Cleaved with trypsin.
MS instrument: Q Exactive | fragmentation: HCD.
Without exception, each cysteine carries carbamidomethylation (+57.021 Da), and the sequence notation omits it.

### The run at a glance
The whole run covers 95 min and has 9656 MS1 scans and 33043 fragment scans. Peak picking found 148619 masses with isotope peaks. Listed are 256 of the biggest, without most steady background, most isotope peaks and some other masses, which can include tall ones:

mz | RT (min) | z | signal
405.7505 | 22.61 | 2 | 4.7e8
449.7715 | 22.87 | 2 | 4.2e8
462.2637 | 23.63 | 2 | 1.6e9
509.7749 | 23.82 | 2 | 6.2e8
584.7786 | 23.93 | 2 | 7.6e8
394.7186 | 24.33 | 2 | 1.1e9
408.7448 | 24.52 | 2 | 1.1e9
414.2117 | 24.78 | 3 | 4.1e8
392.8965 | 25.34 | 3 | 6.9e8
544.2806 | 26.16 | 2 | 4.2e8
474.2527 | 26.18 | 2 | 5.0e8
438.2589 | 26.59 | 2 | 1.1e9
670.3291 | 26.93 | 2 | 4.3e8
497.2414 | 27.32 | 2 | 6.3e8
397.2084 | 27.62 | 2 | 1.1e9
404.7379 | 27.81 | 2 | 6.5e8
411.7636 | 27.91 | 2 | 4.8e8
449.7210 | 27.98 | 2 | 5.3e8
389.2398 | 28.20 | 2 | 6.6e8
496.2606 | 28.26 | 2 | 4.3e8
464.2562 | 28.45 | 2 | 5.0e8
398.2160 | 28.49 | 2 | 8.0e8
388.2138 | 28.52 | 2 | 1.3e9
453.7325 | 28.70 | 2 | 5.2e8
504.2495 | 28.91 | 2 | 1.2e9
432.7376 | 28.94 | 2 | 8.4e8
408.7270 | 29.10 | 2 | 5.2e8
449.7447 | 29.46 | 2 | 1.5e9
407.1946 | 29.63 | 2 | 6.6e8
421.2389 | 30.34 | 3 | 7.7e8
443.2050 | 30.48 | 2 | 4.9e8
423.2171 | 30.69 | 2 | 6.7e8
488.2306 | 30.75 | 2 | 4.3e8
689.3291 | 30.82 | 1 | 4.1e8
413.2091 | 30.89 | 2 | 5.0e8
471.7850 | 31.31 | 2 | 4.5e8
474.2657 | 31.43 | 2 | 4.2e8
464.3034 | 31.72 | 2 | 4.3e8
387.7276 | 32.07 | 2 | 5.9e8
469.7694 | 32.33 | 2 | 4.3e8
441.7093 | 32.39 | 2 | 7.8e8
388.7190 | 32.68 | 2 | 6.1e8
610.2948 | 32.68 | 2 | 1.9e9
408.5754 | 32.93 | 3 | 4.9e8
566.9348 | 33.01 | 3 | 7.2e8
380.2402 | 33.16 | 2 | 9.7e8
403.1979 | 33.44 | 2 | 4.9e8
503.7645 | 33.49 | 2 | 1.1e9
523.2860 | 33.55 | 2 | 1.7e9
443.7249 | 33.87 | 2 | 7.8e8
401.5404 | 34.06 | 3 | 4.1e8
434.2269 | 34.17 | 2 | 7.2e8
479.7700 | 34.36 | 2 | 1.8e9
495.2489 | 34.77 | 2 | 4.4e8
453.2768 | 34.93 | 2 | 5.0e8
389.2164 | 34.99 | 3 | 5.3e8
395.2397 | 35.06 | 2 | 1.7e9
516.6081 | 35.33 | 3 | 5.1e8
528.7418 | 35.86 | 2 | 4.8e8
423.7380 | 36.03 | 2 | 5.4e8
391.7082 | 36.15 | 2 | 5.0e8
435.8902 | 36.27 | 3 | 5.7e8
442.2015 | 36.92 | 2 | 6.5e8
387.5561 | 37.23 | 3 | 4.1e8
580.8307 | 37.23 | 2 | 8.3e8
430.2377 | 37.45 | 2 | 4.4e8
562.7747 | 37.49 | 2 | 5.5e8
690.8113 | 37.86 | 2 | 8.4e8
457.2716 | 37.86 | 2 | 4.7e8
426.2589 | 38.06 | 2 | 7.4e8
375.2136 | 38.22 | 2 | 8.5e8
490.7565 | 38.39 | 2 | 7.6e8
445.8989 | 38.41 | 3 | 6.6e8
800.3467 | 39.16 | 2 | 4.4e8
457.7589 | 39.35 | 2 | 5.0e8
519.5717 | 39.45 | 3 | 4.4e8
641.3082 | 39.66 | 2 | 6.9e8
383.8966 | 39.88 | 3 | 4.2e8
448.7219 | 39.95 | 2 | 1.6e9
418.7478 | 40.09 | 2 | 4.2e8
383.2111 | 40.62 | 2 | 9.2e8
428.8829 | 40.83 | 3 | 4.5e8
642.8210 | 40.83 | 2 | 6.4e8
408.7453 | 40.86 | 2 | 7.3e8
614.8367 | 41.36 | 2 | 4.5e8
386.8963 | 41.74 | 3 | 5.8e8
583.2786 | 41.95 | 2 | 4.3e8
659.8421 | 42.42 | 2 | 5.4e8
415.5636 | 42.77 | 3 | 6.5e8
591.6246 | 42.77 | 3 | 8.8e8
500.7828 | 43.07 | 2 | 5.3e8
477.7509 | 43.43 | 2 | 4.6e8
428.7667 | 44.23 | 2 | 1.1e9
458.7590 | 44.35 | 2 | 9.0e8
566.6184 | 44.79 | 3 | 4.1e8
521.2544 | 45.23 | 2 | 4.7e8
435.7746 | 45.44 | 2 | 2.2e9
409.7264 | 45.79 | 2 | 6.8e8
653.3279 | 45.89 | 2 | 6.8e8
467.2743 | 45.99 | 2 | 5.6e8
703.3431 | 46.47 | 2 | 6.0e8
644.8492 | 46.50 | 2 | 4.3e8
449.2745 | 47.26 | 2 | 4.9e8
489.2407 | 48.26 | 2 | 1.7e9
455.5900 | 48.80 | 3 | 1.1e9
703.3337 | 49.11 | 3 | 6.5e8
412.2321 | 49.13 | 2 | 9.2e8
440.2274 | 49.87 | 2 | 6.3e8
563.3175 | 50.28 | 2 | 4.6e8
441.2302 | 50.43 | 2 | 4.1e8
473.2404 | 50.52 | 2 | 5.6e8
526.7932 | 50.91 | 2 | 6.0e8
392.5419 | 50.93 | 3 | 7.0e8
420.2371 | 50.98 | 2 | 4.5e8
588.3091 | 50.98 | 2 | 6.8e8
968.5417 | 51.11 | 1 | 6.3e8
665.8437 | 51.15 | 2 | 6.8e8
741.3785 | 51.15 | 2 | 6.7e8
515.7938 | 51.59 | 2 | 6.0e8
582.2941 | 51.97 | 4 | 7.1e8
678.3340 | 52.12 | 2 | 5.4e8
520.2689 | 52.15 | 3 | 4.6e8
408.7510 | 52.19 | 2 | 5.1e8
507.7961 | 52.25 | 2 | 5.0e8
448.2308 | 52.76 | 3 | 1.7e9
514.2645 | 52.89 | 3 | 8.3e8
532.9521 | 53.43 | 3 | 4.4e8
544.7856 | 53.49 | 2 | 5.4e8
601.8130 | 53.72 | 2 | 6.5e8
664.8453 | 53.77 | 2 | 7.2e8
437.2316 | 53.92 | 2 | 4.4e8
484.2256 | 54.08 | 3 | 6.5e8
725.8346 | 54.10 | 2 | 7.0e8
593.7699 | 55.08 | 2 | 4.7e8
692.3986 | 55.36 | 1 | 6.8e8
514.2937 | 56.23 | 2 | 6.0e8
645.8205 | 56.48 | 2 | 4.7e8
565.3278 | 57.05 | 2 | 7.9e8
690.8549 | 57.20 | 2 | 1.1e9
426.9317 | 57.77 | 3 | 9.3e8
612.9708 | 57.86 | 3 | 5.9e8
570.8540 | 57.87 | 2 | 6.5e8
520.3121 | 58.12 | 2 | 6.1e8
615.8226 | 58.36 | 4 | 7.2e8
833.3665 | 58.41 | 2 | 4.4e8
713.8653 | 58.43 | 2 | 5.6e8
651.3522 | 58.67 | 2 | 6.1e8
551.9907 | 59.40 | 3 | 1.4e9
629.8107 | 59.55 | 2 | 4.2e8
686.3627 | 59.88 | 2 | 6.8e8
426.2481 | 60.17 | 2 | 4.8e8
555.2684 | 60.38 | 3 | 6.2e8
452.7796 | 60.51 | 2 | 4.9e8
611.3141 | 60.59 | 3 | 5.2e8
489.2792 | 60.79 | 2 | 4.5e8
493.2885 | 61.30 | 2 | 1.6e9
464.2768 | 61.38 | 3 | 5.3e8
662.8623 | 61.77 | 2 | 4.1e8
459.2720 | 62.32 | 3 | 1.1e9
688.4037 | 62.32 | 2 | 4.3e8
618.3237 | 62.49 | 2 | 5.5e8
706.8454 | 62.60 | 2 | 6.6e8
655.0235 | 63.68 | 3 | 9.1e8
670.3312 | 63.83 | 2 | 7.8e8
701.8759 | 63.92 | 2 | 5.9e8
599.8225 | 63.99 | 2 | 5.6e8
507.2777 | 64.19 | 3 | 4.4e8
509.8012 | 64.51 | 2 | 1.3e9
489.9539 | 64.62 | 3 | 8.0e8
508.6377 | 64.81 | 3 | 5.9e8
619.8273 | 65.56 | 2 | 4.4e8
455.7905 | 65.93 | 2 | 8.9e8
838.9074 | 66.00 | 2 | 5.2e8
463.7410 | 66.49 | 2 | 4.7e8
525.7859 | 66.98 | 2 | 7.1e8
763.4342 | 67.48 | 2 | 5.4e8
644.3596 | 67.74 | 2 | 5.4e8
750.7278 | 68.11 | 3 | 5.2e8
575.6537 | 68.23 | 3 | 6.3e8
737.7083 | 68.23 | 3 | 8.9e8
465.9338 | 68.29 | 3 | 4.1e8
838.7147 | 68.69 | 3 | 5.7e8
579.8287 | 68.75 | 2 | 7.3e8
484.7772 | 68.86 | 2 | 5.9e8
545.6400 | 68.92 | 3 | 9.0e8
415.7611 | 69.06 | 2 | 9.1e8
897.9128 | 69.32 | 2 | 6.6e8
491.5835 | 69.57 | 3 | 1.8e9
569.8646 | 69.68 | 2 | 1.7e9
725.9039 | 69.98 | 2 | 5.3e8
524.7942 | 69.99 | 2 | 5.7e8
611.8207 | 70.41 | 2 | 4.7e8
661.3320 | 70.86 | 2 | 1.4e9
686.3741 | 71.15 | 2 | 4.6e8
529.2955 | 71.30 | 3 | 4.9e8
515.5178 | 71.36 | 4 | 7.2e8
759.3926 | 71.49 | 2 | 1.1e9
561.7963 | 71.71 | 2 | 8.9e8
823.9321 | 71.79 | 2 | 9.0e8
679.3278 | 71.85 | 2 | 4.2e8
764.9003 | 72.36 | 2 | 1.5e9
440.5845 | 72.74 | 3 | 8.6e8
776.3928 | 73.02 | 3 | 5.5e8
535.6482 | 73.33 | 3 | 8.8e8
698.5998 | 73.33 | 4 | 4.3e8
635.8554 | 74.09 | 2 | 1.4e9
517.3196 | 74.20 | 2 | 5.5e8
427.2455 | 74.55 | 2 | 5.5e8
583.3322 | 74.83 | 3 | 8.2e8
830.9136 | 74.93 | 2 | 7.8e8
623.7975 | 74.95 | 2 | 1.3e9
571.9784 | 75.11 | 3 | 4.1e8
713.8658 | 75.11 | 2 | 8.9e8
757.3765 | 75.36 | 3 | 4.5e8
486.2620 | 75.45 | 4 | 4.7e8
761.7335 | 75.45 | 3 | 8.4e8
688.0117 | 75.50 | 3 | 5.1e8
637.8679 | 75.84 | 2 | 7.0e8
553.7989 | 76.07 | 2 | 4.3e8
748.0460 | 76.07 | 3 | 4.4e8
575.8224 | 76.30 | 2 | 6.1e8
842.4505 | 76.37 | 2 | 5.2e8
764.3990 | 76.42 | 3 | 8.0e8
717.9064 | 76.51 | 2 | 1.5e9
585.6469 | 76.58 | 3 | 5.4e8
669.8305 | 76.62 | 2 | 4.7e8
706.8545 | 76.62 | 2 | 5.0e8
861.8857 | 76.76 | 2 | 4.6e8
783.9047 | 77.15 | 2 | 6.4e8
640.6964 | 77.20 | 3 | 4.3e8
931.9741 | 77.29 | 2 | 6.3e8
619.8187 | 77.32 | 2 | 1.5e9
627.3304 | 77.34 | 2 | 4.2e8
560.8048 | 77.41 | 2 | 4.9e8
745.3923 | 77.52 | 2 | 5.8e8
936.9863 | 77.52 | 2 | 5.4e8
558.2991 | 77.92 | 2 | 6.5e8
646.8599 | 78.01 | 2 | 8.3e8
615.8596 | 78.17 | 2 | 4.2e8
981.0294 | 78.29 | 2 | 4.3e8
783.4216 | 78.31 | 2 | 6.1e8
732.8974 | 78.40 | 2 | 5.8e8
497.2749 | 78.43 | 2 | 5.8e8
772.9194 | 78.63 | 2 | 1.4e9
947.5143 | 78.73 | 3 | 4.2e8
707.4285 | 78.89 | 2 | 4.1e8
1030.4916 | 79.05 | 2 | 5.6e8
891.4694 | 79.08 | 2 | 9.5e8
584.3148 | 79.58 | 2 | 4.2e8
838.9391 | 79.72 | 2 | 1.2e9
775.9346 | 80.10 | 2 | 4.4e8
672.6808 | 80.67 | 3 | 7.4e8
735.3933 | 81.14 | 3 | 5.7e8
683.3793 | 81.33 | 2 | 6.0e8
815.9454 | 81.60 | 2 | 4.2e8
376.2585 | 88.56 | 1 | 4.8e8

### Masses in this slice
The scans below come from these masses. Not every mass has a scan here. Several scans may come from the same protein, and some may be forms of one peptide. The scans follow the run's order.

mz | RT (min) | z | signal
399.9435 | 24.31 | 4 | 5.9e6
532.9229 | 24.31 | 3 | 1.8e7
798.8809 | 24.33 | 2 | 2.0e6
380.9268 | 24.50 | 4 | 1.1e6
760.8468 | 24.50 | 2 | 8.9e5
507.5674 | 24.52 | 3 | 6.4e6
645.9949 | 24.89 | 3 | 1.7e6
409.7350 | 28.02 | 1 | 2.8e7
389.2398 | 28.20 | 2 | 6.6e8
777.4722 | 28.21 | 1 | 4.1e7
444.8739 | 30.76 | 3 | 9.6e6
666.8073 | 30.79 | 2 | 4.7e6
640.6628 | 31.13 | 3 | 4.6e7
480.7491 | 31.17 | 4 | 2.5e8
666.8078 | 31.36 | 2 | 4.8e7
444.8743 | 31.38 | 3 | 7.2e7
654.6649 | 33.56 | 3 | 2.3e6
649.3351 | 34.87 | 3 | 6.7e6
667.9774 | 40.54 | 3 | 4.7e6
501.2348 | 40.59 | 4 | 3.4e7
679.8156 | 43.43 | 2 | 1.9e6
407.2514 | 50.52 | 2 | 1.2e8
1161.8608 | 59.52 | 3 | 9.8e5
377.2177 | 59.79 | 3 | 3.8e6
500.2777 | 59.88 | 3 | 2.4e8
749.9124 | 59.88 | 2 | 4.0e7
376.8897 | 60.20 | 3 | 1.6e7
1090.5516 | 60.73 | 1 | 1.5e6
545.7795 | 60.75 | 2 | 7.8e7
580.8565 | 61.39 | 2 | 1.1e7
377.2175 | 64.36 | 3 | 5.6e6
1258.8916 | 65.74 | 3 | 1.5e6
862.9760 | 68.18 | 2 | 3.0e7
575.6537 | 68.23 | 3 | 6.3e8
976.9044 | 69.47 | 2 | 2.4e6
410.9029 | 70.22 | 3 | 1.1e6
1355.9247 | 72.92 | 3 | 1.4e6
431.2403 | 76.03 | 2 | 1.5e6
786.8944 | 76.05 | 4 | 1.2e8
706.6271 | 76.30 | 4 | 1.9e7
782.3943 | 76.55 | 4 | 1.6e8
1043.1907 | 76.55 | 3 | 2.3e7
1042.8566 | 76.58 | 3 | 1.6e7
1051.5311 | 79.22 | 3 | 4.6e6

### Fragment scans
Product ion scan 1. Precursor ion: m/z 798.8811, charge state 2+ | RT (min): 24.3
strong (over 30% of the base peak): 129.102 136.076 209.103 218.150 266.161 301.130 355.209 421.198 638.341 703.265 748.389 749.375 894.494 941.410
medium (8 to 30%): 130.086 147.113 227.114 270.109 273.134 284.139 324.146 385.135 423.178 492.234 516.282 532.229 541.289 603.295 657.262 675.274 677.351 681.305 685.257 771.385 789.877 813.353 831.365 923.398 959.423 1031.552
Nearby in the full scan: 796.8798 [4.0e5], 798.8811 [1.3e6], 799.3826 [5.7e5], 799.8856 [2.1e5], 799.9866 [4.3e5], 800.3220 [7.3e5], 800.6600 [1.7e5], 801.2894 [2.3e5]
ID: EGTDYHKQPWHAK
P(correct): 99%
Assignments: [(129.10, "y1-H2O"), (130.09, "y1-NH3"), (136.08, "imm Y"), (147.11, "y1"), (209.10, "internal HA"), (218.15, "y2"), (266.16, "internal HK"), (270.11, "b3-H2O"), (273.13, "internal YH-CO"), (284.14, "internal PW"), (301.13, "internal YH"), (324.15, "internal WH"), (355.21, "y3"), (385.14, "b4-H2O"), (421.20, "internal PWH"), (492.23, "internal PWHA"), (516.28, "y8++"), (541.29, "y4"), (638.34, "y5"), (675.27, "a6"), (681.31, "b11-H2O++"), (685.26, "b6-H2O"), (703.27, "b6"), (749.38, "y6-NH3"), (789.88, "p-H2O++"), (813.35, "b7-H2O"), (831.37, "b7"), (894.49, "y7"), (941.41, "b8-H2O"), (959.42, "b8"), (1031.55, "y8")]

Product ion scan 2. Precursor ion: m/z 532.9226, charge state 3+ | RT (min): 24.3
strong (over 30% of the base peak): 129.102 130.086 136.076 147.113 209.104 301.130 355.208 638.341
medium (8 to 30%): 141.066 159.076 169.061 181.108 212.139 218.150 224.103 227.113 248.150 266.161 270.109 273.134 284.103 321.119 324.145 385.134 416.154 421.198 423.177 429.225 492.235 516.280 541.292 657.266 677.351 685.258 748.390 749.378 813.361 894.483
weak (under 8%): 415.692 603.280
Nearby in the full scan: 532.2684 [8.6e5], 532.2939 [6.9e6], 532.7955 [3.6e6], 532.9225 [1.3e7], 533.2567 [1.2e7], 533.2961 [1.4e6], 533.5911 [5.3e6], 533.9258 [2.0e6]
Same neutral mass as scan 1, in a different charge state and at about the same time. Recurring here: that scan's y1, y2, y3, y4, y5 and y8++.
ID: EGTDYHKQPWHAK
P(correct): 99%
Assignments: [(129.10, "y1-H2O"), (130.09, "y1-NH3"), (136.08, "imm Y"), (147.11, "y1"), (159.08, "a2"), (169.06, "b2-H2O"), (181.11, "internal HA-CO"), (209.10, "internal HA"), (218.15, "y2"), (266.16, "internal HK"), (270.11, "b3-H2O"), (273.13, "internal YH-CO"), (301.13, "internal YH"), (324.15, "internal WH"), (355.21, "y3"), (385.13, "b4-H2O"), (416.15, "internal DYH"), (421.20, "internal PWH"), (429.23, "internal YHK"), (492.24, "internal PWHA"), (516.28, "y8++"), (541.29, "y4"), (638.34, "y5"), (685.26, "b6-H2O"), (749.38, "y6-NH3")]

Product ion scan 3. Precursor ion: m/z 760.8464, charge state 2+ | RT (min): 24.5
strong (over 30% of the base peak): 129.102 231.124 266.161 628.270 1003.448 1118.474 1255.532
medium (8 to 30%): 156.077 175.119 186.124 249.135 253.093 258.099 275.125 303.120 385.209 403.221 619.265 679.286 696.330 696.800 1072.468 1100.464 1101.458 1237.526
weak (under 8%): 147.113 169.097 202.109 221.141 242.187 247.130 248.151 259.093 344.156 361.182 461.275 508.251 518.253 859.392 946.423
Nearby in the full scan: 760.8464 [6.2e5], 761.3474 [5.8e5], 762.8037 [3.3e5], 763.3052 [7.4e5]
ID: KHHDGSYSTFGER
P(correct): 99%
Assignments: [(175.12, "y1"), (247.13, "internal HH-CO"), (248.15, "b2-H2O"), (249.14, "b2-NH3"), (253.09, "internal HD"), (266.16, "b2"), (275.13, "internal HH"), (344.16, "y3-NH3"), (361.18, "y3"), (385.21, "b3-H2O"), (403.22, "b3"), (508.25, "y4"), (619.27, "y11-H2O++"), (628.27, "y11++"), (696.33, "y6"), (696.80, "y12++"), (859.39, "y7"), (946.42, "y8"), (1003.45, "y9"), (1100.46, "y10-H2O"), (1101.46, "y10-H2O isotope"), (1118.47, "y10"), (1237.53, "y11-H2O"), (1255.53, "y11")]

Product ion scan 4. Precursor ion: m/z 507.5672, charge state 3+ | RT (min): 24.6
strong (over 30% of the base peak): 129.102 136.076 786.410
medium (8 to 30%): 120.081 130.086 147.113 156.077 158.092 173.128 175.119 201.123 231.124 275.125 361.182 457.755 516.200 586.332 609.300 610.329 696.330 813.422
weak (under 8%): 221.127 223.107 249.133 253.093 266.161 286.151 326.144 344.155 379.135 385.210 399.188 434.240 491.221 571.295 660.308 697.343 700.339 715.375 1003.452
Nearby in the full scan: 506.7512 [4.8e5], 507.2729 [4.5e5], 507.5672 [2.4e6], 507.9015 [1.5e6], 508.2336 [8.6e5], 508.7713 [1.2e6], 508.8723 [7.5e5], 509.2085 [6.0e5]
The same neutral mass as scan 3, at another charge and at about the same time. Recurring here: that scan's b2, y1, y3, y6 and y9.
ID: KHHDGSYSTFGER
P(correct): 99%
Assignments: [(120.08, "imm F"), (136.08, "imm Y"), (158.09, "y1-NH3"), (175.12, "y1"), (249.13, "b2-NH3"), (266.16, "b2"), (286.15, "y2-H2O"), (344.16, "y3-NH3"), (361.18, "y3"), (385.21, "b3-H2O"), (491.22, "y4-NH3"), (609.30, "y5"), (696.33, "y6"), (1003.45, "y9")]

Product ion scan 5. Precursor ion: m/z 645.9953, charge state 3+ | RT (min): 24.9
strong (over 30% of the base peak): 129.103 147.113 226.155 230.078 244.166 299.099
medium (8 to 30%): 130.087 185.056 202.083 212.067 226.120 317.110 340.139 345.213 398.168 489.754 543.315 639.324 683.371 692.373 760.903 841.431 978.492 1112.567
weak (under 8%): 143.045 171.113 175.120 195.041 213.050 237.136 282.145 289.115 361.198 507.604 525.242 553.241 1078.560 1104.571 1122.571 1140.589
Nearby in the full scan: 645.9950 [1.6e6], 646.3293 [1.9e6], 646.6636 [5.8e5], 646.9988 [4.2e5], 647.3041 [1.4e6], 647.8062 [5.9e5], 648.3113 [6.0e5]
ID: DNSVHW[Oxidation]ERPQKPTTPK
P(correct): 65%
Assignments: [(129.10, "y1-H2O"), (130.09, "y1-NH3"), (147.11, "y1"), (202.08, "a2"), (212.07, "b2-H2O"), (213.05, "b2-NH3"), (226.12, "internal PQ"), (226.16, "y2-H2O"), (230.08, "b2"), (237.14, "internal VH"), (244.17, "y2"), (289.12, "a3"), (299.10, "b3-H2O"), (317.11, "b3"), (340.14, "internal HW[Oxidation]"), (345.21, "y3"), (398.17, "b4-H2O"), (525.24, "a5"), (543.32, "y5"), (553.24, "b5"), (683.37, "y11-H2O++"), (692.37, "y11++"), (760.90, "y12++")]

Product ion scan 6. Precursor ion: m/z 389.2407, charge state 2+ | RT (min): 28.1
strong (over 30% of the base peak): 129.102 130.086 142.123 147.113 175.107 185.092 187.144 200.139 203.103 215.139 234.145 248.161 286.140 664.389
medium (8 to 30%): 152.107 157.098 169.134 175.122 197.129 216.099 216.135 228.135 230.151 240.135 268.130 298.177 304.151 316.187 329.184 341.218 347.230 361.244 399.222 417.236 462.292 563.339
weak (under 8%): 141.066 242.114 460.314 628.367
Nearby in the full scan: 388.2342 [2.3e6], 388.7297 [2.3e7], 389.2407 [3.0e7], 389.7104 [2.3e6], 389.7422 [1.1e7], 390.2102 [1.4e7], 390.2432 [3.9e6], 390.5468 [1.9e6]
ID: ITTTITK
P(correct): 99%
Assignments: [(129.10, "y1-H2O"), (130.09, "y1-NH3"), (147.11, "y1"), (175.11, "internal TT-CO"), (185.09, "internal TT-H2O"), (187.14, "a2"), (197.13, "b2-H2O"), (203.10, "internal TT"), (215.14, "b2"), (230.15, "y2-H2O"), (248.16, "y2"), (286.14, "internal TTT-H2O"), (298.18, "b3-H2O"), (304.15, "internal TTT"), (316.19, "b3"), (361.24, "y3"), (399.22, "b4-H2O"), (417.24, "b4"), (462.29, "y4"), (563.34, "y5"), (664.39, "y6")]

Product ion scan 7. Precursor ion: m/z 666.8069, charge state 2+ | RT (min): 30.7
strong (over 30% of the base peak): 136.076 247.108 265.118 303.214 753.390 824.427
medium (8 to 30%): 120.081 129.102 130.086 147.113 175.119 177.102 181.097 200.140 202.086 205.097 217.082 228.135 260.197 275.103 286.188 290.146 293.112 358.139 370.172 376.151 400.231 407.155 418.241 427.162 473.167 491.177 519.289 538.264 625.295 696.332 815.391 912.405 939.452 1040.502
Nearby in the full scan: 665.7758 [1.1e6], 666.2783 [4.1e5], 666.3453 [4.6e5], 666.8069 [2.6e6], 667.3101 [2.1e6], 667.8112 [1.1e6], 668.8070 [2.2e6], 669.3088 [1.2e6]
ID: EYTDASFTDRK
P(correct): 99%
Assignments: [(120.08, "imm F"), (129.10, "y1-H2O"), (130.09, "y1-NH3"), (136.08, "imm Y"), (147.11, "y1"), (217.08, "internal TD"), (265.12, "a2"), (275.10, "b2-H2O"), (286.19, "y2-NH3"), (293.11, "b2"), (303.21, "y2"), (376.15, "b3-H2O"), (400.23, "y3-H2O"), (418.24, "y3"), (491.18, "b4-H2O"), (519.29, "y4"), (753.39, "y6"), (824.43, "y7"), (939.45, "y8"), (1040.50, "y9")]

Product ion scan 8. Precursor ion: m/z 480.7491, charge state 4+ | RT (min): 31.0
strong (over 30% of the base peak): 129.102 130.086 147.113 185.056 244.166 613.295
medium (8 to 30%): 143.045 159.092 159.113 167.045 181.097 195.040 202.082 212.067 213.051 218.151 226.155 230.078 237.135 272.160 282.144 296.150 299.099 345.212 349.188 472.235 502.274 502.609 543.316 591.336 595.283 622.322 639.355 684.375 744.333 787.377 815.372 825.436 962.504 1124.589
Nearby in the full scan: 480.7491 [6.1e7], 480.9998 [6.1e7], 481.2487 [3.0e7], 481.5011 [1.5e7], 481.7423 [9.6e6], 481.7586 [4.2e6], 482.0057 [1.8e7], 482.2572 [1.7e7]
ID: DNSVHWERPQKPTTPK
P(correct): 99%
Assignments: [(129.10, "y1-H2O"), (130.09, "y1-NH3"), (147.11, "y1"), (159.09, "imm W"), (202.08, "a2"), (212.07, "b2-H2O"), (213.05, "b2-NH3"), (226.16, "y2-H2O"), (230.08, "b2"), (244.17, "y2"), (272.16, "y5++"), (299.10, "b3-H2O"), (345.21, "y3"), (502.27, "y12+++"), (502.61, "y12+++ isotope"), (543.32, "y5"), (591.34, "y10++"), (684.38, "y11++")]

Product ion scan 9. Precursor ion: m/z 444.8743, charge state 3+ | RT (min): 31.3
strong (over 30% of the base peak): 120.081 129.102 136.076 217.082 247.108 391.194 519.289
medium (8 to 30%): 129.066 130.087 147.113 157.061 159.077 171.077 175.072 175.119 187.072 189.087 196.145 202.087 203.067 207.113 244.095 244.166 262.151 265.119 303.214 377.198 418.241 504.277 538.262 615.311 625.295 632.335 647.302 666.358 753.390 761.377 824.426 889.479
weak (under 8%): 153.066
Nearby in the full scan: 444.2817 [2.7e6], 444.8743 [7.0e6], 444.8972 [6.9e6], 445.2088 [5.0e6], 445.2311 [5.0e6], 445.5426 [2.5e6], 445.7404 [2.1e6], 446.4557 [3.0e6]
Same neutral mass as scan 7, at another charge. Shared peaks include scan 7's y1, y2, y3, y4, y6 and y7.
ID: EYTDASFTDRK
P(correct): 99%
Assignments: [(120.08, "imm F"), (129.10, "y1-H2O"), (130.09, "y1-NH3"), (136.08, "imm Y"), (147.11, "y1"), (265.12, "a2"), (303.21, "y2"), (377.20, "y6++"), (418.24, "y3"), (519.29, "y4"), (666.36, "y5"), (753.39, "y6"), (824.43, "y7")]
Likely interfering peptide: SDQLKEQLSRE/3 at m/z 444.90, with b2 203.07, y3 391.19, y4 504.28, y5 632.34, y6 761.38, y7 889.48

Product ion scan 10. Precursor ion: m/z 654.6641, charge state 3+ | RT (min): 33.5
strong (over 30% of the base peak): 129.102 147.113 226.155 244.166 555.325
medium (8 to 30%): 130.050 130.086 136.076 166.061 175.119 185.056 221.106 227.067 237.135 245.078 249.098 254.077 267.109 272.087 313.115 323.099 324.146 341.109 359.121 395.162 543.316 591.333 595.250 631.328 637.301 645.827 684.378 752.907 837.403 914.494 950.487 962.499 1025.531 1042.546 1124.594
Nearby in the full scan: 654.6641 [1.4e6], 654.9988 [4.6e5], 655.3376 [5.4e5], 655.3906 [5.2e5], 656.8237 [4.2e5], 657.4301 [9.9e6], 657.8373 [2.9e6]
Compared with scan 8, this peptide measures about 42.00 Da heavier. Recurring here: that scan's y1, y2, y5, y10++ and y11++. Moved by the same mass: scan 8's b2 to 272.09.
ID: [Acetyl]-DNSVHWERPQKPTTPK
P(correct): 90%
Assignments: [(129.10, "y1-H2O"), (130.05, "a1"), (130.09, "y1-NH3"), (147.11, "y1"), (226.16, "y2-H2O"), (237.14, "internal VH"), (244.17, "y2"), (254.08, "b2-H2O"), (272.09, "b2"), (324.15, "internal HW"), (341.11, "b3-H2O"), (359.12, "b3"), (543.32, "y5"), (591.33, "y10++"), (595.25, "b5"), (684.38, "y11++"), (752.91, "y12++")]

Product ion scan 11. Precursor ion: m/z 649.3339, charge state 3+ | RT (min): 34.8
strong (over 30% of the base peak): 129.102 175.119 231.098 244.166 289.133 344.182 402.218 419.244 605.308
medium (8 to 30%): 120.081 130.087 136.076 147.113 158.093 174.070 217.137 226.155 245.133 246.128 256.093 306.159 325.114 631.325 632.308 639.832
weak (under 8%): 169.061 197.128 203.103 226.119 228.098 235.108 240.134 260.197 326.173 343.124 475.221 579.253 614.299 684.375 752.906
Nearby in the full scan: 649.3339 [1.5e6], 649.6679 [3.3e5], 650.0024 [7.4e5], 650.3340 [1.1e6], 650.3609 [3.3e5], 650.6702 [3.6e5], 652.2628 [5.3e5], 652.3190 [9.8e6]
ID: [Delta:H(2)C(2)]-DNSVHWERPQKPTTPK
P(correct): 40%
Assignments: [(129.10, "y1-H2O"), (130.09, "y1-NH3"), (147.11, "y1"), (226.16, "y2-H2O"), (228.10, "a2"), (244.17, "y2"), (256.09, "b2"), (325.11, "b3-H2O"), (343.12, "b3"), (579.25, "b5"), (684.38, "y11++"), (752.91, "y12++")]

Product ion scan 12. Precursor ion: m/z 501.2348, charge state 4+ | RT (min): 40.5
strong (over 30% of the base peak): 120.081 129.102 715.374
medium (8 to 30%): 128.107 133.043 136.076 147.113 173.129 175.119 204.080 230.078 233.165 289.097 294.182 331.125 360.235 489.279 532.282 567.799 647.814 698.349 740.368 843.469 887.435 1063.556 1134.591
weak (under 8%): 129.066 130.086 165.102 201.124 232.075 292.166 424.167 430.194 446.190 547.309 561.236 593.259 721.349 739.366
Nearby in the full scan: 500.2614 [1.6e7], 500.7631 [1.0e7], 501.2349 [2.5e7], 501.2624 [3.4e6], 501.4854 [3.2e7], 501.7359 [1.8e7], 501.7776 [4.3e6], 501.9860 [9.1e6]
ID: VTDNMFCAGYKPEEGKR
P(correct): 99%
Assignments: [(120.08, "imm F"), (129.07, "internal AG"), (133.04, "imm C(cam)"), (136.08, "imm Y"), (173.13, "a2"), (175.12, "y1"), (201.12, "b2"), (204.08, "internal CA-CO"), (230.08, "internal DN"), (232.08, "internal CA"), (289.10, "internal CAG"), (292.17, "internal YK"), (331.13, "internal TDN"), (360.24, "y3"), (430.19, "b4"), (489.28, "y4"), (532.28, "y9++"), (561.24, "b5"), (567.80, "y10++"), (647.81, "y11++"), (698.35, "y6-NH3"), (715.37, "y6"), (721.35, "y12++"), (843.47, "y7"), (1063.56, "y9"), (1134.59, "y10")]

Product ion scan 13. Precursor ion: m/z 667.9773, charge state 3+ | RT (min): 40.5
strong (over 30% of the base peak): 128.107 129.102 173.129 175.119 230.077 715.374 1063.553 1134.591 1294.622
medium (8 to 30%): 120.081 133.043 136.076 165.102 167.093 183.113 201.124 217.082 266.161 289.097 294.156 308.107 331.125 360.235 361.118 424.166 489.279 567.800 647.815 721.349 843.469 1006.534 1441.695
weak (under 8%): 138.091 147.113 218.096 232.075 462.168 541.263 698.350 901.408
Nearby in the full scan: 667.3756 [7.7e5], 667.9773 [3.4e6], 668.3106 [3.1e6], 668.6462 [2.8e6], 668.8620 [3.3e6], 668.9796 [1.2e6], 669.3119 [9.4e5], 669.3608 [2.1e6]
The same neutral mass as scan 12, at another charge and at about the same time. Shared peaks include that scan's y4, y6, y7, y9, y10, y10++, y11++ and y12++.
ID: VTDNMFCAGYKPEEGKR
P(correct): 99%
Assignments: [(120.08, "imm F"), (133.04, "imm C(cam)"), (136.08, "imm Y"), (173.13, "a2"), (175.12, "y1"), (183.11, "b2-H2O"), (201.12, "b2"), (217.08, "internal TD"), (230.08, "internal DN"), (232.08, "internal CA"), (289.10, "internal CAG"), (308.11, "internal FC"), (331.13, "internal TDN"), (360.24, "y3"), (361.12, "internal DNM"), (462.17, "internal TDNM"), (489.28, "y4"), (541.26, "internal PEEGK"), (567.80, "y10++"), (647.82, "y11++"), (698.35, "y6-NH3"), (715.37, "y6"), (721.35, "y12++"), (843.47, "y7"), (901.41, "y15++"), (1006.53, "y8"), (1063.55, "y9"), (1134.59, "y10"), (1294.62, "y11"), (1441.70, "y12")]

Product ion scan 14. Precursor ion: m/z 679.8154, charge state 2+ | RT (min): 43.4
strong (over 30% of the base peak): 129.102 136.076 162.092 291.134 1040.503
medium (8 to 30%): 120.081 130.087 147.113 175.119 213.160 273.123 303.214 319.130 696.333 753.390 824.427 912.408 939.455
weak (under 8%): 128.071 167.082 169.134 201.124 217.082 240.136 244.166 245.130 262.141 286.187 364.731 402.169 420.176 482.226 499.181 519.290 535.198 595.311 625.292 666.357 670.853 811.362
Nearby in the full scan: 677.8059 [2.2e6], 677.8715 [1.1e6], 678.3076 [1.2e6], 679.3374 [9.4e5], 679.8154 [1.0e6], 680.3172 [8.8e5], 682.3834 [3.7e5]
Against scan 9, this peptide measures about 26.02 Da heavier. Recurring here: scan 9's y1, y2, y4, y5, y6 and y7.
ID: [Delta:H(2)C(2)]-EYTDASFTDRK
P(correct): 85%
Assignments: [(120.08, "imm F"), (128.07, "a1"), (129.10, "y1-H2O"), (130.09, "y1-NH3"), (136.08, "imm Y"), (147.11, "y1"), (217.08, "internal TD"), (286.19, "y2-NH3"), (291.13, "a2"), (303.21, "y2"), (319.13, "b2"), (402.17, "b3-H2O"), (420.18, "b3"), (519.29, "y4"), (666.36, "y5"), (753.39, "y6"), (824.43, "y7"), (939.46, "y8"), (1040.50, "y9")]

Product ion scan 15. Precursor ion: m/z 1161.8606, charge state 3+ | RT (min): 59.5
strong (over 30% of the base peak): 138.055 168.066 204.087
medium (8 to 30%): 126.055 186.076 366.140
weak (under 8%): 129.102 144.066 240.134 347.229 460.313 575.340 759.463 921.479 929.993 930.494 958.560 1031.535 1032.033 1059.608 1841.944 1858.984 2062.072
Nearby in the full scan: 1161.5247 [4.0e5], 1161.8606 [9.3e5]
ID: GEEKEN[Glycan:HexNAc4Hex5]LTAQALDLSLK isolated at M+2
P(correct): 90%
Assignments: [(129.10, "y1-H2O"), (138.06, "oxonium HexNAc fragment"), (144.07, "oxonium HexNAc fragment"), (168.07, "oxonium HexNAc-2H2O"), (186.08, "oxonium HexNAc-H2O"), (204.09, "oxonium HexNAc"), (347.23, "y3"), (366.14, "oxonium HexHexNAc"), (460.31, "y4"), (575.34, "y5"), (759.46, "y7"), (929.99, "Y0++"), (930.49, "Y0++ isotope"), (958.56, "y9"), (1031.54, "Y1++"), (1032.03, "Y1++ isotope"), (1059.61, "y10"), (1858.98, "Y0"), (2062.07, "Y1")]

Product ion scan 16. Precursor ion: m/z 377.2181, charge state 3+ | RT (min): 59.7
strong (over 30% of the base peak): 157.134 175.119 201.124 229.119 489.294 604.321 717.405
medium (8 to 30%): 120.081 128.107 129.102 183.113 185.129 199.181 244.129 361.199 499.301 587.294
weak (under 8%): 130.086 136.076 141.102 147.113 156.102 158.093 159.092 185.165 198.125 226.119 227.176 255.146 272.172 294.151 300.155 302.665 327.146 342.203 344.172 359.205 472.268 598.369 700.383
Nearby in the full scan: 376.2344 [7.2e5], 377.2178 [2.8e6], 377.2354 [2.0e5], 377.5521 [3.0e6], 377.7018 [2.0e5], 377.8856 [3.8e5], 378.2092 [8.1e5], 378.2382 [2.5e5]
ID: ALDLIN[Deamidated]KWR
P(correct): 99%
Assignments: [(157.13, "a2"), (158.09, "y1-NH3"), (159.09, "imm W"), (175.12, "y1"), (185.13, "b2"), (199.18, "internal LI-CO"), (201.12, "internal LD-CO"), (227.18, "internal LI"), (229.12, "internal LD"), (244.13, "internal N[Deamidated]K"), (294.15, "y4-NH3++"), (300.16, "b3"), (302.67, "y4++"), (342.20, "internal LDL"), (344.17, "y2-NH3"), (359.21, "y5++"), (361.20, "y2"), (472.27, "y3-NH3"), (489.29, "y3"), (587.29, "y4-NH3"), (604.32, "y4"), (700.38, "y5-NH3"), (717.41, "y5")]

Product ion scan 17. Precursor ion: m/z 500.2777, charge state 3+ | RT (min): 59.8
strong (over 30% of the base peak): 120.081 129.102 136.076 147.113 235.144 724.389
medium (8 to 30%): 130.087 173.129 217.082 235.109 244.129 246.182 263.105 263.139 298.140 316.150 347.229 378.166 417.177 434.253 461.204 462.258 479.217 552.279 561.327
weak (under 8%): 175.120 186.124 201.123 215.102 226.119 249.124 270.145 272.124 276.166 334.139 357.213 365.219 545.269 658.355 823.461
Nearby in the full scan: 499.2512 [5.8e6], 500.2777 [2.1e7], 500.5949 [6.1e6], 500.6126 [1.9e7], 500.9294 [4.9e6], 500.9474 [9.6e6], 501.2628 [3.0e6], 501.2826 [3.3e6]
ID: IKDFATVYVDTVK
P(correct): 99%
Assignments: [(120.08, "imm F"), (129.10, "y1-H2O"), (130.09, "y1-NH3"), (136.08, "imm Y"), (147.11, "y1"), (173.13, "internal TV-CO"), (201.12, "internal TV"), (215.10, "internal VD"), (217.08, "internal DT"), (235.11, "internal DF-CO"), (235.14, "internal VY-CO"), (244.13, "b4-NH3++"), (246.18, "y2"), (263.11, "internal DF"), (263.14, "internal VY"), (298.14, "internal VDT-H2O"), (316.15, "internal VDT"), (334.14, "internal DFA"), (347.23, "y3"), (357.21, "b3"), (378.17, "internal YVD"), (462.26, "y4"), (479.22, "internal YVDT"), (561.33, "y5"), (658.36, "b6-H2O"), (724.39, "y6"), (823.46, "y7")]

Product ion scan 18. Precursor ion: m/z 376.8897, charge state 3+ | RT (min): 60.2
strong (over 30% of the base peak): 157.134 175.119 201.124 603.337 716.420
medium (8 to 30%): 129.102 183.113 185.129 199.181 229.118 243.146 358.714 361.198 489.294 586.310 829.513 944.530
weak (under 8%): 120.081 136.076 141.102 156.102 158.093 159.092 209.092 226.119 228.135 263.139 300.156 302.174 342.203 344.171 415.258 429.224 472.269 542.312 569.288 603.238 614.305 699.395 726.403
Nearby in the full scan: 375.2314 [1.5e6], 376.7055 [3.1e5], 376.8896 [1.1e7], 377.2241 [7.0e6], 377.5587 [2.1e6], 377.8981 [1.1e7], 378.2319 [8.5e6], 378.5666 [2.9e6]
Relative to scan 16, this peptide measures about 0.99 Da lighter. The peaks in common include scan 16's b2, b3, y1, y2 and y3. Shifted by that mass, divided by the ion's charge: scan 16's y4 to 603.34, y4++ to 302.17, y5 to 716.42, y5++ to 358.71.
ID: ALDLINKWR
P(correct): 99%
Assignments: [(157.13, "a2"), (158.09, "y1-NH3"), (159.09, "imm W"), (175.12, "y1"), (185.13, "b2"), (201.12, "internal LD-CO"), (228.14, "internal IN"), (229.12, "internal LD"), (243.15, "internal NK"), (300.16, "b3"), (302.17, "y4++"), (342.20, "internal LDL"), (344.17, "y2-NH3"), (358.71, "y5++"), (361.20, "y2"), (415.26, "y6++"), (429.22, "internal NKW"), (472.27, "y3-NH3"), (489.29, "y3"), (542.31, "internal INKW"), (586.31, "y4-NH3"), (603.34, "y4"), (699.40, "y5-NH3"), (716.42, "y5"), (829.51, "y6"), (944.53, "y7")]

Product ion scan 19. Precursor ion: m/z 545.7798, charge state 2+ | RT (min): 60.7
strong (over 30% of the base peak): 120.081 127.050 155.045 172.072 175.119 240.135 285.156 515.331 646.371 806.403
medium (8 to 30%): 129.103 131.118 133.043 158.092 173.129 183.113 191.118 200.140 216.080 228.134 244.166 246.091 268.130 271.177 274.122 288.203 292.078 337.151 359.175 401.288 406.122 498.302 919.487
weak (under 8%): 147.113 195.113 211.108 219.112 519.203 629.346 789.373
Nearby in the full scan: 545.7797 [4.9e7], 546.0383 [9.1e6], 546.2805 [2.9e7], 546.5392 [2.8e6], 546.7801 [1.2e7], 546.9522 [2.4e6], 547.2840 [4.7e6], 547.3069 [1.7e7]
ID: GNLCMNILR
P(correct): 99%
Assignments: [(133.04, "imm C(cam)"), (155.05, "b2-NH3"), (158.09, "y1-NH3"), (172.07, "b2"), (175.12, "y1"), (200.14, "internal NL-CO"), (228.13, "internal NL"), (246.09, "internal MN"), (268.13, "b3-NH3"), (271.18, "y2-NH3"), (274.12, "internal LC"), (285.16, "b3"), (288.20, "y2"), (292.08, "internal CM"), (359.18, "internal MNI"), (401.29, "y3"), (406.12, "internal CMN"), (498.30, "y4-NH3"), (515.33, "y4"), (519.20, "internal NLCM"), (629.35, "y5-NH3"), (646.37, "y5"), (789.37, "y6-NH3"), (806.40, "y6"), (919.49, "y7")]

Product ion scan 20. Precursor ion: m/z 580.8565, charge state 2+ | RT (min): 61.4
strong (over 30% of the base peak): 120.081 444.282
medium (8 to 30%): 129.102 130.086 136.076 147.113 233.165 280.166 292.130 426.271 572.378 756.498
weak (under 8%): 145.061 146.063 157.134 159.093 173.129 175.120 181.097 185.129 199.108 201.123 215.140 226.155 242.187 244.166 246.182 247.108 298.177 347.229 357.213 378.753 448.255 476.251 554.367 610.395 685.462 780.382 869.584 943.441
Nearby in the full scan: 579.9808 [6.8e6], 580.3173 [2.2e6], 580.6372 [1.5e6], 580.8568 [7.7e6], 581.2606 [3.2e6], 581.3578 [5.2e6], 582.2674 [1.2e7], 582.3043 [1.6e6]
ID: SGFIALKPTVK
P(correct): 99%
Assignments: [(120.08, "imm F"), (129.10, "y1-H2O"), (130.09, "y1-NH3"), (145.06, "b2"), (147.11, "y1"), (157.13, "internal IA-CO"), (173.13, "internal TV-CO"), (181.10, "internal PT-H2O"), (185.13, "internal IA"), (199.11, "internal PT"), (201.12, "internal TV"), (226.16, "internal KP"), (242.19, "internal LK"), (246.18, "y2"), (280.17, "internal PTV-H2O"), (292.13, "b3"), (298.18, "internal PTV"), (347.23, "y3"), (378.75, "y7++"), (426.27, "y4-H2O"), (444.28, "y4"), (448.26, "a5"), (476.25, "b5"), (554.37, "y5-H2O"), (572.38, "y5"), (685.46, "y6"), (756.50, "y7"), (869.58, "y8")]

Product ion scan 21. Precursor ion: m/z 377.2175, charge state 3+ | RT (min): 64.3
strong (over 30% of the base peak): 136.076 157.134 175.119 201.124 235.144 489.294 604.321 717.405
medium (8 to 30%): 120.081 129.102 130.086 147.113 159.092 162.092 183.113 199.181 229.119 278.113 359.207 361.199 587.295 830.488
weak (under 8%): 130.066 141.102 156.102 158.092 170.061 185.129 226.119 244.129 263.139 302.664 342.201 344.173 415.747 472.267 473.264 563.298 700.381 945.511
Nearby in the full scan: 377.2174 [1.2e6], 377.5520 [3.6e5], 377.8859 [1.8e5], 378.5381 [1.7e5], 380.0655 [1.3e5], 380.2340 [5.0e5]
Same precursor as scan 16, but 5 min later. Recurring here: that scan's b2, y1, y2, y3, y4, y4++, y5 and y5++.
ID: ALDLIN[Deamidated]KWR
P(correct): 99%
Assignments: [(157.13, "a2"), (158.09, "y1-NH3"), (159.09, "imm W"), (175.12, "y1"), (185.13, "b2"), (201.12, "internal LD-CO"), (229.12, "internal LD"), (244.13, "internal N[Deamidated]K"), (302.66, "y4++"), (342.20, "internal LDL"), (344.17, "y2-NH3"), (359.21, "y5++"), (361.20, "y2"), (415.75, "y6++"), (472.27, "y3-NH3"), (473.26, "y7++"), (489.29, "y3"), (587.30, "y4-NH3"), (604.32, "y4"), (700.38, "y5-NH3"), (717.41, "y5"), (830.49, "y6"), (945.51, "y7")]

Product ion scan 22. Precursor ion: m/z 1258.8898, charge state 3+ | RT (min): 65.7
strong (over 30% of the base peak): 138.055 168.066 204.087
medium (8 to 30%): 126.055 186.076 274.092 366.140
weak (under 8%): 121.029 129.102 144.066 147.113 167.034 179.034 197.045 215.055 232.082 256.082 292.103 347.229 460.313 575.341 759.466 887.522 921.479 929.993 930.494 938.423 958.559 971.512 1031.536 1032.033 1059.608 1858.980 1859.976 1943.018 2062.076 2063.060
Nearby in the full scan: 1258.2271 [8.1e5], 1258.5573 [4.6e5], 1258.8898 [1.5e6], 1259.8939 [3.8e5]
ID: GEEKEN[Glycan:HexNAc4Hex5NeuAc1]LTAQALDLSLK isolated at M+2
P(correct): 90%
Assignments: [(129.10, "y1-H2O"), (138.06, "oxonium HexNAc fragment"), (144.07, "oxonium HexNAc fragment"), (147.11, "y1"), (168.07, "oxonium HexNAc-2H2O"), (186.08, "oxonium HexNAc-H2O"), (204.09, "oxonium HexNAc"), (274.09, "oxonium NeuAc-H2O"), (292.10, "oxonium NeuAc"), (347.23, "y3"), (366.14, "oxonium HexHexNAc"), (460.31, "y4"), (575.34, "y5"), (759.47, "y7"), (887.52, "y8"), (929.99, "Y0++"), (930.49, "Y0++ isotope"), (958.56, "y9"), (1031.54, "Y1++"), (1032.03, "Y1++ isotope"), (1059.61, "y10"), (1858.98, "Y0"), (1859.98, "Y0 isotope"), (2062.08, "Y1")]

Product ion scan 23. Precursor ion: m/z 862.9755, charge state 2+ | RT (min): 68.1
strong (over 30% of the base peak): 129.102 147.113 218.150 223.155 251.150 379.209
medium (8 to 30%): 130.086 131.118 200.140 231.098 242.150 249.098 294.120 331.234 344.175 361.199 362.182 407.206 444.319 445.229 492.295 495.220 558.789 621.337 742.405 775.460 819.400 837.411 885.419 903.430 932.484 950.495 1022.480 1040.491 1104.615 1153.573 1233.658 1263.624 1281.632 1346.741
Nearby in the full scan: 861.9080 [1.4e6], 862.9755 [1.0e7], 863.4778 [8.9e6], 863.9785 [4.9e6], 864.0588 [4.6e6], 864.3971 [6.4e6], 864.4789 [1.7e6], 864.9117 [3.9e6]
ID: LQHLEDTLTTELIAK
P(correct): 99%
Assignments: [(129.10, "y1-H2O"), (130.09, "y1-NH3"), (147.11, "y1"), (200.14, "y2-H2O"), (218.15, "y2"), (223.16, "internal HL-CO"), (231.10, "internal TE"), (242.15, "b2"), (251.15, "internal HL"), (331.23, "y3"), (361.20, "b3-H2O"), (362.18, "b3-NH3"), (379.21, "b3"), (444.32, "y4"), (445.23, "internal LTTE"), (492.30, "b4"), (495.22, "internal HLED"), (621.34, "b5"), (742.41, "y13++"), (775.46, "y7"), (819.40, "b7-H2O"), (837.41, "b7"), (932.48, "b8-H2O"), (950.50, "b8"), (1104.62, "y10"), (1233.66, "y11"), (1263.62, "b11-H2O"), (1281.63, "b11"), (1346.74, "y12")]

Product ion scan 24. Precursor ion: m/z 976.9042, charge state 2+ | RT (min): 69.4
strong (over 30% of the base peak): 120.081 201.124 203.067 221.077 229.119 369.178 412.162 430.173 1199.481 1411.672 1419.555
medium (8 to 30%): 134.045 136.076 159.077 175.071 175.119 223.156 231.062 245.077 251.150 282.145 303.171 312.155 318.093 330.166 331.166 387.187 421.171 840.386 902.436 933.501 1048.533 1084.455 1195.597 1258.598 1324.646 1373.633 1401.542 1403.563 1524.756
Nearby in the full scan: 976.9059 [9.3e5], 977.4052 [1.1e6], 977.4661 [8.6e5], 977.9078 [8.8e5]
ID: DLTGFPDRLNEDEDDSD
P(correct): 99%
Assignments: [(120.08, "imm F"), (134.05, "y1"), (159.08, "internal TG"), (201.12, "a2"), (203.07, "y2-H2O"), (221.08, "y2"), (229.12, "b2"), (231.06, "internal DD"), (245.08, "internal ED"), (312.16, "b3-H2O"), (318.09, "y3-H2O"), (330.17, "b3"), (369.18, "b4-H2O"), (387.19, "b4"), (902.44, "b8"), (1258.60, "b11"), (1373.63, "b12"), (1401.54, "y12-H2O"), (1419.56, "y12")]

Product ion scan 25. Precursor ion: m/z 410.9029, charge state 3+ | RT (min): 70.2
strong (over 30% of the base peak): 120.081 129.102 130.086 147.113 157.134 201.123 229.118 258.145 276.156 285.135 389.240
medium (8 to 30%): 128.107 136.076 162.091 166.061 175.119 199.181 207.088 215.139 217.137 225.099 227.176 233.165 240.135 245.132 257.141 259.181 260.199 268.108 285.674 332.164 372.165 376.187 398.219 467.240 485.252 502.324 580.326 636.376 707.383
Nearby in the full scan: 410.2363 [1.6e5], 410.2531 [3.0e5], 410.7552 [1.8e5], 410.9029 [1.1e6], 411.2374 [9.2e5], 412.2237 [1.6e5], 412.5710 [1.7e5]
ID: LFHSLMLLEK
P(correct): 99%
Assignments: [(120.08, "imm F"), (129.10, "y1-H2O"), (130.09, "y1-NH3"), (147.11, "y1"), (199.18, "internal LL-CO"), (201.12, "internal SL"), (207.09, "internal HS-H2O"), (217.14, "internal LM-CO"), (225.10, "internal HS"), (227.18, "internal LL"), (233.17, "a2"), (245.13, "internal LM"), (257.14, "internal FH-CO"), (258.15, "y2-H2O"), (276.16, "y2"), (285.14, "internal FH"), (332.16, "internal SLM"), (372.17, "internal FHS"), (389.24, "y3"), (398.22, "b3"), (467.24, "b4-H2O"), (485.25, "b4"), (502.32, "y4"), (580.33, "b5-H2O")]

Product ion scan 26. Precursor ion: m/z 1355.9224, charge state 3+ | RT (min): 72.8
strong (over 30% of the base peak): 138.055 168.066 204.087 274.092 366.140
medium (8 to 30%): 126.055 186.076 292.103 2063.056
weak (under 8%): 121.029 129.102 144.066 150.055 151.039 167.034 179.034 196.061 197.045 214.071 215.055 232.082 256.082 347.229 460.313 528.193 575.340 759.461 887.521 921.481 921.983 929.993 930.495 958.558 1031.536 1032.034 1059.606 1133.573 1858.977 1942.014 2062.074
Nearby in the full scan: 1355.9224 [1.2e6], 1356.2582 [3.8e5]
ID: GEEKEN[Glycan:HexNAc4Hex5NeuAc2]LTAQALDLSLK isolated at M+2
P(correct): 90%
Assignments: [(129.10, "y1-H2O"), (138.06, "oxonium HexNAc fragment"), (144.07, "oxonium HexNAc fragment"), (168.07, "oxonium HexNAc-2H2O"), (186.08, "oxonium HexNAc-H2O"), (204.09, "oxonium HexNAc"), (274.09, "oxonium NeuAc-H2O"), (292.10, "oxonium NeuAc"), (347.23, "y3"), (366.14, "oxonium HexHexNAc"), (460.31, "y4"), (528.19, "oxonium Hex2HexNAc"), (575.34, "y5"), (759.46, "y7"), (887.52, "y8"), (929.99, "Y0++"), (930.50, "Y0++ isotope"), (958.56, "y9"), (1031.54, "Y1++"), (1032.03, "Y1++ isotope"), (1059.61, "y10"), (1858.98, "Y0"), (2062.07, "Y1")]

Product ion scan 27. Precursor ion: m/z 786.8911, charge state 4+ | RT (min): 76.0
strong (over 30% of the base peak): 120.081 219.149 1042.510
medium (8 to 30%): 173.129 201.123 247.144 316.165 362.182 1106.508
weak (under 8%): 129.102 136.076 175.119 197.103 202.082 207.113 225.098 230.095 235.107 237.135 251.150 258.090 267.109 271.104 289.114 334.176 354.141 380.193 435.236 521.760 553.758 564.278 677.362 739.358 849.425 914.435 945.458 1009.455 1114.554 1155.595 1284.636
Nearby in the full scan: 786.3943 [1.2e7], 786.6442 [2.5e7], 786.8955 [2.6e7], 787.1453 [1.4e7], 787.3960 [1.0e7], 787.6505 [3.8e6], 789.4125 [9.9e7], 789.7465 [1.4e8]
ID: VFSLSN[Deamidated]SFVHLEPLSHELPCGQTQM[Oxidation]IR isolated at M+1
P(correct): 65%
Alternatives: VFSLSNSFVHLEPLSHELPCGQTQM[Oxidation]IR isolated at M+2 - 25%
The 1 Da shift has two readings: isotope or deamidation.
Assignments, taking the likeliest candidate: [(120.08, "imm F"), (173.13, "internal SL-CO"), (175.12, "y1"), (197.10, "internal SH-CO"), (201.12, "internal SL"), (207.11, "internal FS-CO"), (219.15, "a2"), (225.10, "internal SH"), (230.10, "internal PC-CO"), (235.11, "internal FS"), (237.14, "internal VH"), (247.14, "b2"), (251.15, "internal HL"), (258.09, "internal PC"), (267.11, "internal HE"), (316.17, "b3-H2O"), (334.18, "b3"), (354.14, "internal SHE"), (362.18, "internal HLE-H2O"), (380.19, "internal HLE"), (435.24, "y3"), (521.76, "y9-CH4SO++"), (553.76, "y9++"), (564.28, "internal PLSHE"), (677.36, "internal PLSHEL"), (849.43, "y7"), (945.46, "y8-CH4SO"), (1009.46, "y8"), (1042.51, "y9-CH4SO"), (1106.51, "y9"), (1155.60, "y10-CH4SO"), (1284.64, "y11-CH4SO")]

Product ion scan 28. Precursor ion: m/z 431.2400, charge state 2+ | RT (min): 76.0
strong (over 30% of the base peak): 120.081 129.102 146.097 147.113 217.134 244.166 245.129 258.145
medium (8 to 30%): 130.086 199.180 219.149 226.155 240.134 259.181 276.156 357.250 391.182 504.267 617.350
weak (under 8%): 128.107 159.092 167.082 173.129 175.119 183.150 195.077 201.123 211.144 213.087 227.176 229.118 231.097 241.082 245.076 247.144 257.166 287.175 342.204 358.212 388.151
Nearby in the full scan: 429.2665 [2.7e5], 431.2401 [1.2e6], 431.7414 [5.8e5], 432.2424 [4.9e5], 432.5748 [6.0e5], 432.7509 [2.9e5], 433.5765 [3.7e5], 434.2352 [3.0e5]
ID: no peptide assigned

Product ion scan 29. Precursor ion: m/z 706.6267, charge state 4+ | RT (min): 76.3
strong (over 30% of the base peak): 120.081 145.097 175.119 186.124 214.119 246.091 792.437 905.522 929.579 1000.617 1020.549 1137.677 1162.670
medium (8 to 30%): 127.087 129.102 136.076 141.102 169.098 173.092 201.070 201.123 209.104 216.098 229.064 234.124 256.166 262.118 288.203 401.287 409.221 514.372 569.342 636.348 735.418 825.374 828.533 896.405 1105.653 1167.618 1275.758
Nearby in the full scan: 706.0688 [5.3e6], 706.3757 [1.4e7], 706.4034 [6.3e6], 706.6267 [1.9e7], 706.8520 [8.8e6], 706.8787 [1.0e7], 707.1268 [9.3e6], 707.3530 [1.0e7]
ID: ATTDEHGLAQFSVNTIHATSNILIIR isolated at M+1
P(correct): 90%
Assignments: [(120.08, "imm F"), (145.10, "a2"), (173.09, "b2"), (175.12, "y1"), (288.20, "y2"), (401.29, "y3"), (514.37, "y4"), (569.34, "y10++"), (825.37, "b8"), (828.53, "y7"), (896.41, "b9"), (929.58, "y8"), (1000.62, "y9"), (1137.68, "y10")]

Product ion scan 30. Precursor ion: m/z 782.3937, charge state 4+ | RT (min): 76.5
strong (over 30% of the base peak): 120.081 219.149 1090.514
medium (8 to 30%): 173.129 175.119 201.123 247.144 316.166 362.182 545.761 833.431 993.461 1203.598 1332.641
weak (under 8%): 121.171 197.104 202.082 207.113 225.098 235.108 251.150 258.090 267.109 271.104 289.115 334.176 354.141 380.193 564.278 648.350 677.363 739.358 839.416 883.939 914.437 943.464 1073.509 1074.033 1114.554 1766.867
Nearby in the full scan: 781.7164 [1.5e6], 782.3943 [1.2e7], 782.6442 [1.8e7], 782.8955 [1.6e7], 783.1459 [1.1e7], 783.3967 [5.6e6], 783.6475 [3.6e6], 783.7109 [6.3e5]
ID: VFSLSNSFVHLEPLSHELPCGQTQMIR
P(correct): 90%
Assignments: [(120.08, "imm F"), (173.13, "internal SL-CO"), (175.12, "y1"), (197.10, "internal SH-CO"), (201.12, "internal SL"), (202.08, "internal SN"), (207.11, "internal FS-CO"), (219.15, "a2"), (225.10, "internal SH"), (235.11, "internal FS"), (247.14, "b2"), (251.15, "internal HL"), (258.09, "internal PC"), (267.11, "internal HE"), (271.10, "internal SNS-H2O"), (289.12, "internal SNS"), (316.17, "b3-H2O"), (334.18, "b3"), (354.14, "internal SHE"), (380.19, "y6-NH3++"), (545.76, "y9++"), (564.28, "internal PLSHE"), (648.35, "y5"), (677.36, "internal PLSHEL"), (833.43, "y7"), (883.94, "y15++"), (993.46, "y8"), (1090.51, "y9"), (1114.55, "y19-NH3++"), (1203.60, "y10"), (1332.64, "y11"), (1766.87, "y15")]

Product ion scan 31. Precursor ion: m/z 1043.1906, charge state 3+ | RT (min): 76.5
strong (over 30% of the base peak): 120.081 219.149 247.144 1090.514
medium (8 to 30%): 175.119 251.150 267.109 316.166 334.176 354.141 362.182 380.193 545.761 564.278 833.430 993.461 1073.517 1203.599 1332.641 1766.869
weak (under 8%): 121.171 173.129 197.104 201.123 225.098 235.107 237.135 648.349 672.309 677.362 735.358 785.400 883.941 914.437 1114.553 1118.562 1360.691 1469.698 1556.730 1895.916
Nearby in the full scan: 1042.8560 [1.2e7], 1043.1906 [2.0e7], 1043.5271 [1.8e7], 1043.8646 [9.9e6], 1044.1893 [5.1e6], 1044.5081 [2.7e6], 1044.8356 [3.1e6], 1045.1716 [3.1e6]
ID: VFSLSNSFVHLEPLSHELPCGQTQMIR isolated at M+1
P(correct): 99%
Assignments: [(120.08, "imm F"), (173.13, "internal SL-CO"), (175.12, "y1"), (197.10, "internal SH-CO"), (201.12, "internal SL"), (219.15, "a2"), (225.10, "internal SH"), (235.11, "internal FS"), (237.14, "internal VH"), (247.14, "b2"), (251.15, "internal HL"), (267.11, "internal HE"), (316.17, "b3-H2O"), (334.18, "b3"), (354.14, "internal SHE"), (380.19, "y6-NH3++"), (545.76, "y9++"), (564.28, "internal PLSHE"), (648.35, "y5"), (677.36, "internal PLSHEL"), (833.43, "y7"), (883.94, "y15++"), (993.46, "y8"), (1090.51, "y9"), (1114.55, "y19-NH3++"), (1118.56, "b10"), (1203.60, "y10"), (1332.64, "y11"), (1360.69, "b12"), (1469.70, "y12"), (1556.73, "y13"), (1766.87, "y15"), (1895.92, "y16")]

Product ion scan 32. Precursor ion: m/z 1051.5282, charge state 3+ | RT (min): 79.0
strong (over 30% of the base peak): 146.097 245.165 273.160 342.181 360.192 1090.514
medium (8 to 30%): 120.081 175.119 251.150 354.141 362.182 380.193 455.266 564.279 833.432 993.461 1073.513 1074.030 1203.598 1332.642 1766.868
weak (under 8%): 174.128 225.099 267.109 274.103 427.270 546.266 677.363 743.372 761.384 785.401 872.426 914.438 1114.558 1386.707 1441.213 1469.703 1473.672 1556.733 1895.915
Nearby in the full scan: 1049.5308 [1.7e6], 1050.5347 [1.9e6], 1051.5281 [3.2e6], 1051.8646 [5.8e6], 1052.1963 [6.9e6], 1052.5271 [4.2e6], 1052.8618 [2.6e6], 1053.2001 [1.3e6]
Relative to scan 30, the neutral mass is about 26.02 Da heavier. The peaks in common include that scan's y1, y7, y8, y9, y10, y11 and y15. Shifted by that mass: that scan's b2 to 273.16, b3 to 360.19.
ID: [Delta:H(2)C(2)]-VFSLSNSFVHLEPLSHELPCGQTQMIR
P(correct): 90%
Assignments: [(120.08, "imm F"), (175.12, "y1"), (225.10, "internal SH"), (245.17, "a2"), (251.15, "internal HL"), (267.11, "internal HE"), (273.16, "b2"), (342.18, "b3-H2O"), (354.14, "internal SHE"), (360.19, "b3"), (380.19, "y6-NH3++"), (455.27, "b4-H2O"), (564.28, "b10-NH3++"), (677.36, "internal PLSHEL"), (743.37, "b7-H2O"), (761.38, "b7"), (833.43, "y7"), (993.46, "y8"), (1090.51, "y9"), (1114.56, "y19-NH3++"), (1203.60, "y10"), (1332.64, "y11"), (1386.71, "b12"), (1469.70, "y12"), (1556.73, "y13"), (1766.87, "y15"), (1895.92, "y16")]

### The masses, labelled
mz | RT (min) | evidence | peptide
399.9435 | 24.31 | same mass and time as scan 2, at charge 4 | EGTDYHKQPWHAK
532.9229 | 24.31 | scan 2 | EGTDYHKQPWHAK
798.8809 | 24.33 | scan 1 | EGTDYHKQPWHAK
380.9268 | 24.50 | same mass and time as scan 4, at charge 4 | KHHDGSYSTFGER
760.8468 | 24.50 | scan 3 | KHHDGSYSTFGER
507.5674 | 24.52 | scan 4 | KHHDGSYSTFGER
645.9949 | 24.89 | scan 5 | DNSVHW[Oxidation]ERPQKPTTPK (uncertain)
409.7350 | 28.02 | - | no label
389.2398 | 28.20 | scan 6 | ITTTITK
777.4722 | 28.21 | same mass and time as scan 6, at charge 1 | ITTTITK
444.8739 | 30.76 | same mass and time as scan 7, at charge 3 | EYTDASFTDRK
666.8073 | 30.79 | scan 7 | EYTDASFTDRK
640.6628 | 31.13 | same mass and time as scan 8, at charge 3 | DNSVHWERPQKPTTPK
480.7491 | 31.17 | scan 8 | DNSVHWERPQKPTTPK
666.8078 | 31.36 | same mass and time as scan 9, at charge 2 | EYTDASFTDRK
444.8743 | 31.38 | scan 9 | EYTDASFTDRK
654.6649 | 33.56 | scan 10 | [Acetyl]-DNSVHWERPQKPTTPK
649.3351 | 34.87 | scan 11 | [Delta:H(2)C(2)]-DNSVHWERPQKPTTPK (only a guess)
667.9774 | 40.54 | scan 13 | VTDNMFCAGYKPEEGKR
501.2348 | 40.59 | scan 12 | VTDNMFCAGYKPEEGKR
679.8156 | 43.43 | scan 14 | [Delta:H(2)C(2)]-EYTDASFTDRK
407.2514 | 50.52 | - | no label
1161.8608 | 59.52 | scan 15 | GEEKEN[Glycan:HexNAc4Hex5]LTAQALDLSLK isolated at M+2
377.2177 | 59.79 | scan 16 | ALDLIN[Deamidated]KWR
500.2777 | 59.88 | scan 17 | IKDFATVYVDTVK
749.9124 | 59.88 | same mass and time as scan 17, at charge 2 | IKDFATVYVDTVK
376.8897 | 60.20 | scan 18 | ALDLINKWR
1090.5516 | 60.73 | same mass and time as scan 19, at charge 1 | GNLCMNILR
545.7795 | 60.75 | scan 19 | GNLCMNILR
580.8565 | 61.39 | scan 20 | SGFIALKPTVK
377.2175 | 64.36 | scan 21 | ALDLIN[Deamidated]KWR
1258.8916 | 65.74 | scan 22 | GEEKEN[Glycan:HexNAc4Hex5NeuAc1]LTAQALDLSLK isolated at M+2
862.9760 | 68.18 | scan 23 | LQHLEDTLTTELIAK
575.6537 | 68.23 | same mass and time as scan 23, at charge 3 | LQHLEDTLTTELIAK
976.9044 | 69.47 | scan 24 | DLTGFPDRLNEDEDDSD
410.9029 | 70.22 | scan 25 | LFHSLMLLEK
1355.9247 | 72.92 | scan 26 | GEEKEN[Glycan:HexNAc4Hex5NeuAc2]LTAQALDLSLK isolated at M+2
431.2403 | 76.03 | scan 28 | no label
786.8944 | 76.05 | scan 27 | VFSLSN[Deamidated]SFVHLEPLSHELPCGQTQM[Oxidation]IR isolated at M+1 (uncertain)
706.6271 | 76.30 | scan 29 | ATTDEHGLAQFSVNTIHATSNILIIR isolated at M+1
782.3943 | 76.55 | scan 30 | VFSLSNSFVHLEPLSHELPCGQTQMIR
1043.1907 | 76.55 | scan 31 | VFSLSNSFVHLEPLSHELPCGQTQMIR isolated at M+1
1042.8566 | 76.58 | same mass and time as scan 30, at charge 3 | VFSLSNSFVHLEPLSHELPCGQTQMIR
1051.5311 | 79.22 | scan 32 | [Delta:H(2)C(2)]-VFSLSNSFVHLEPLSHELPCGQTQMIR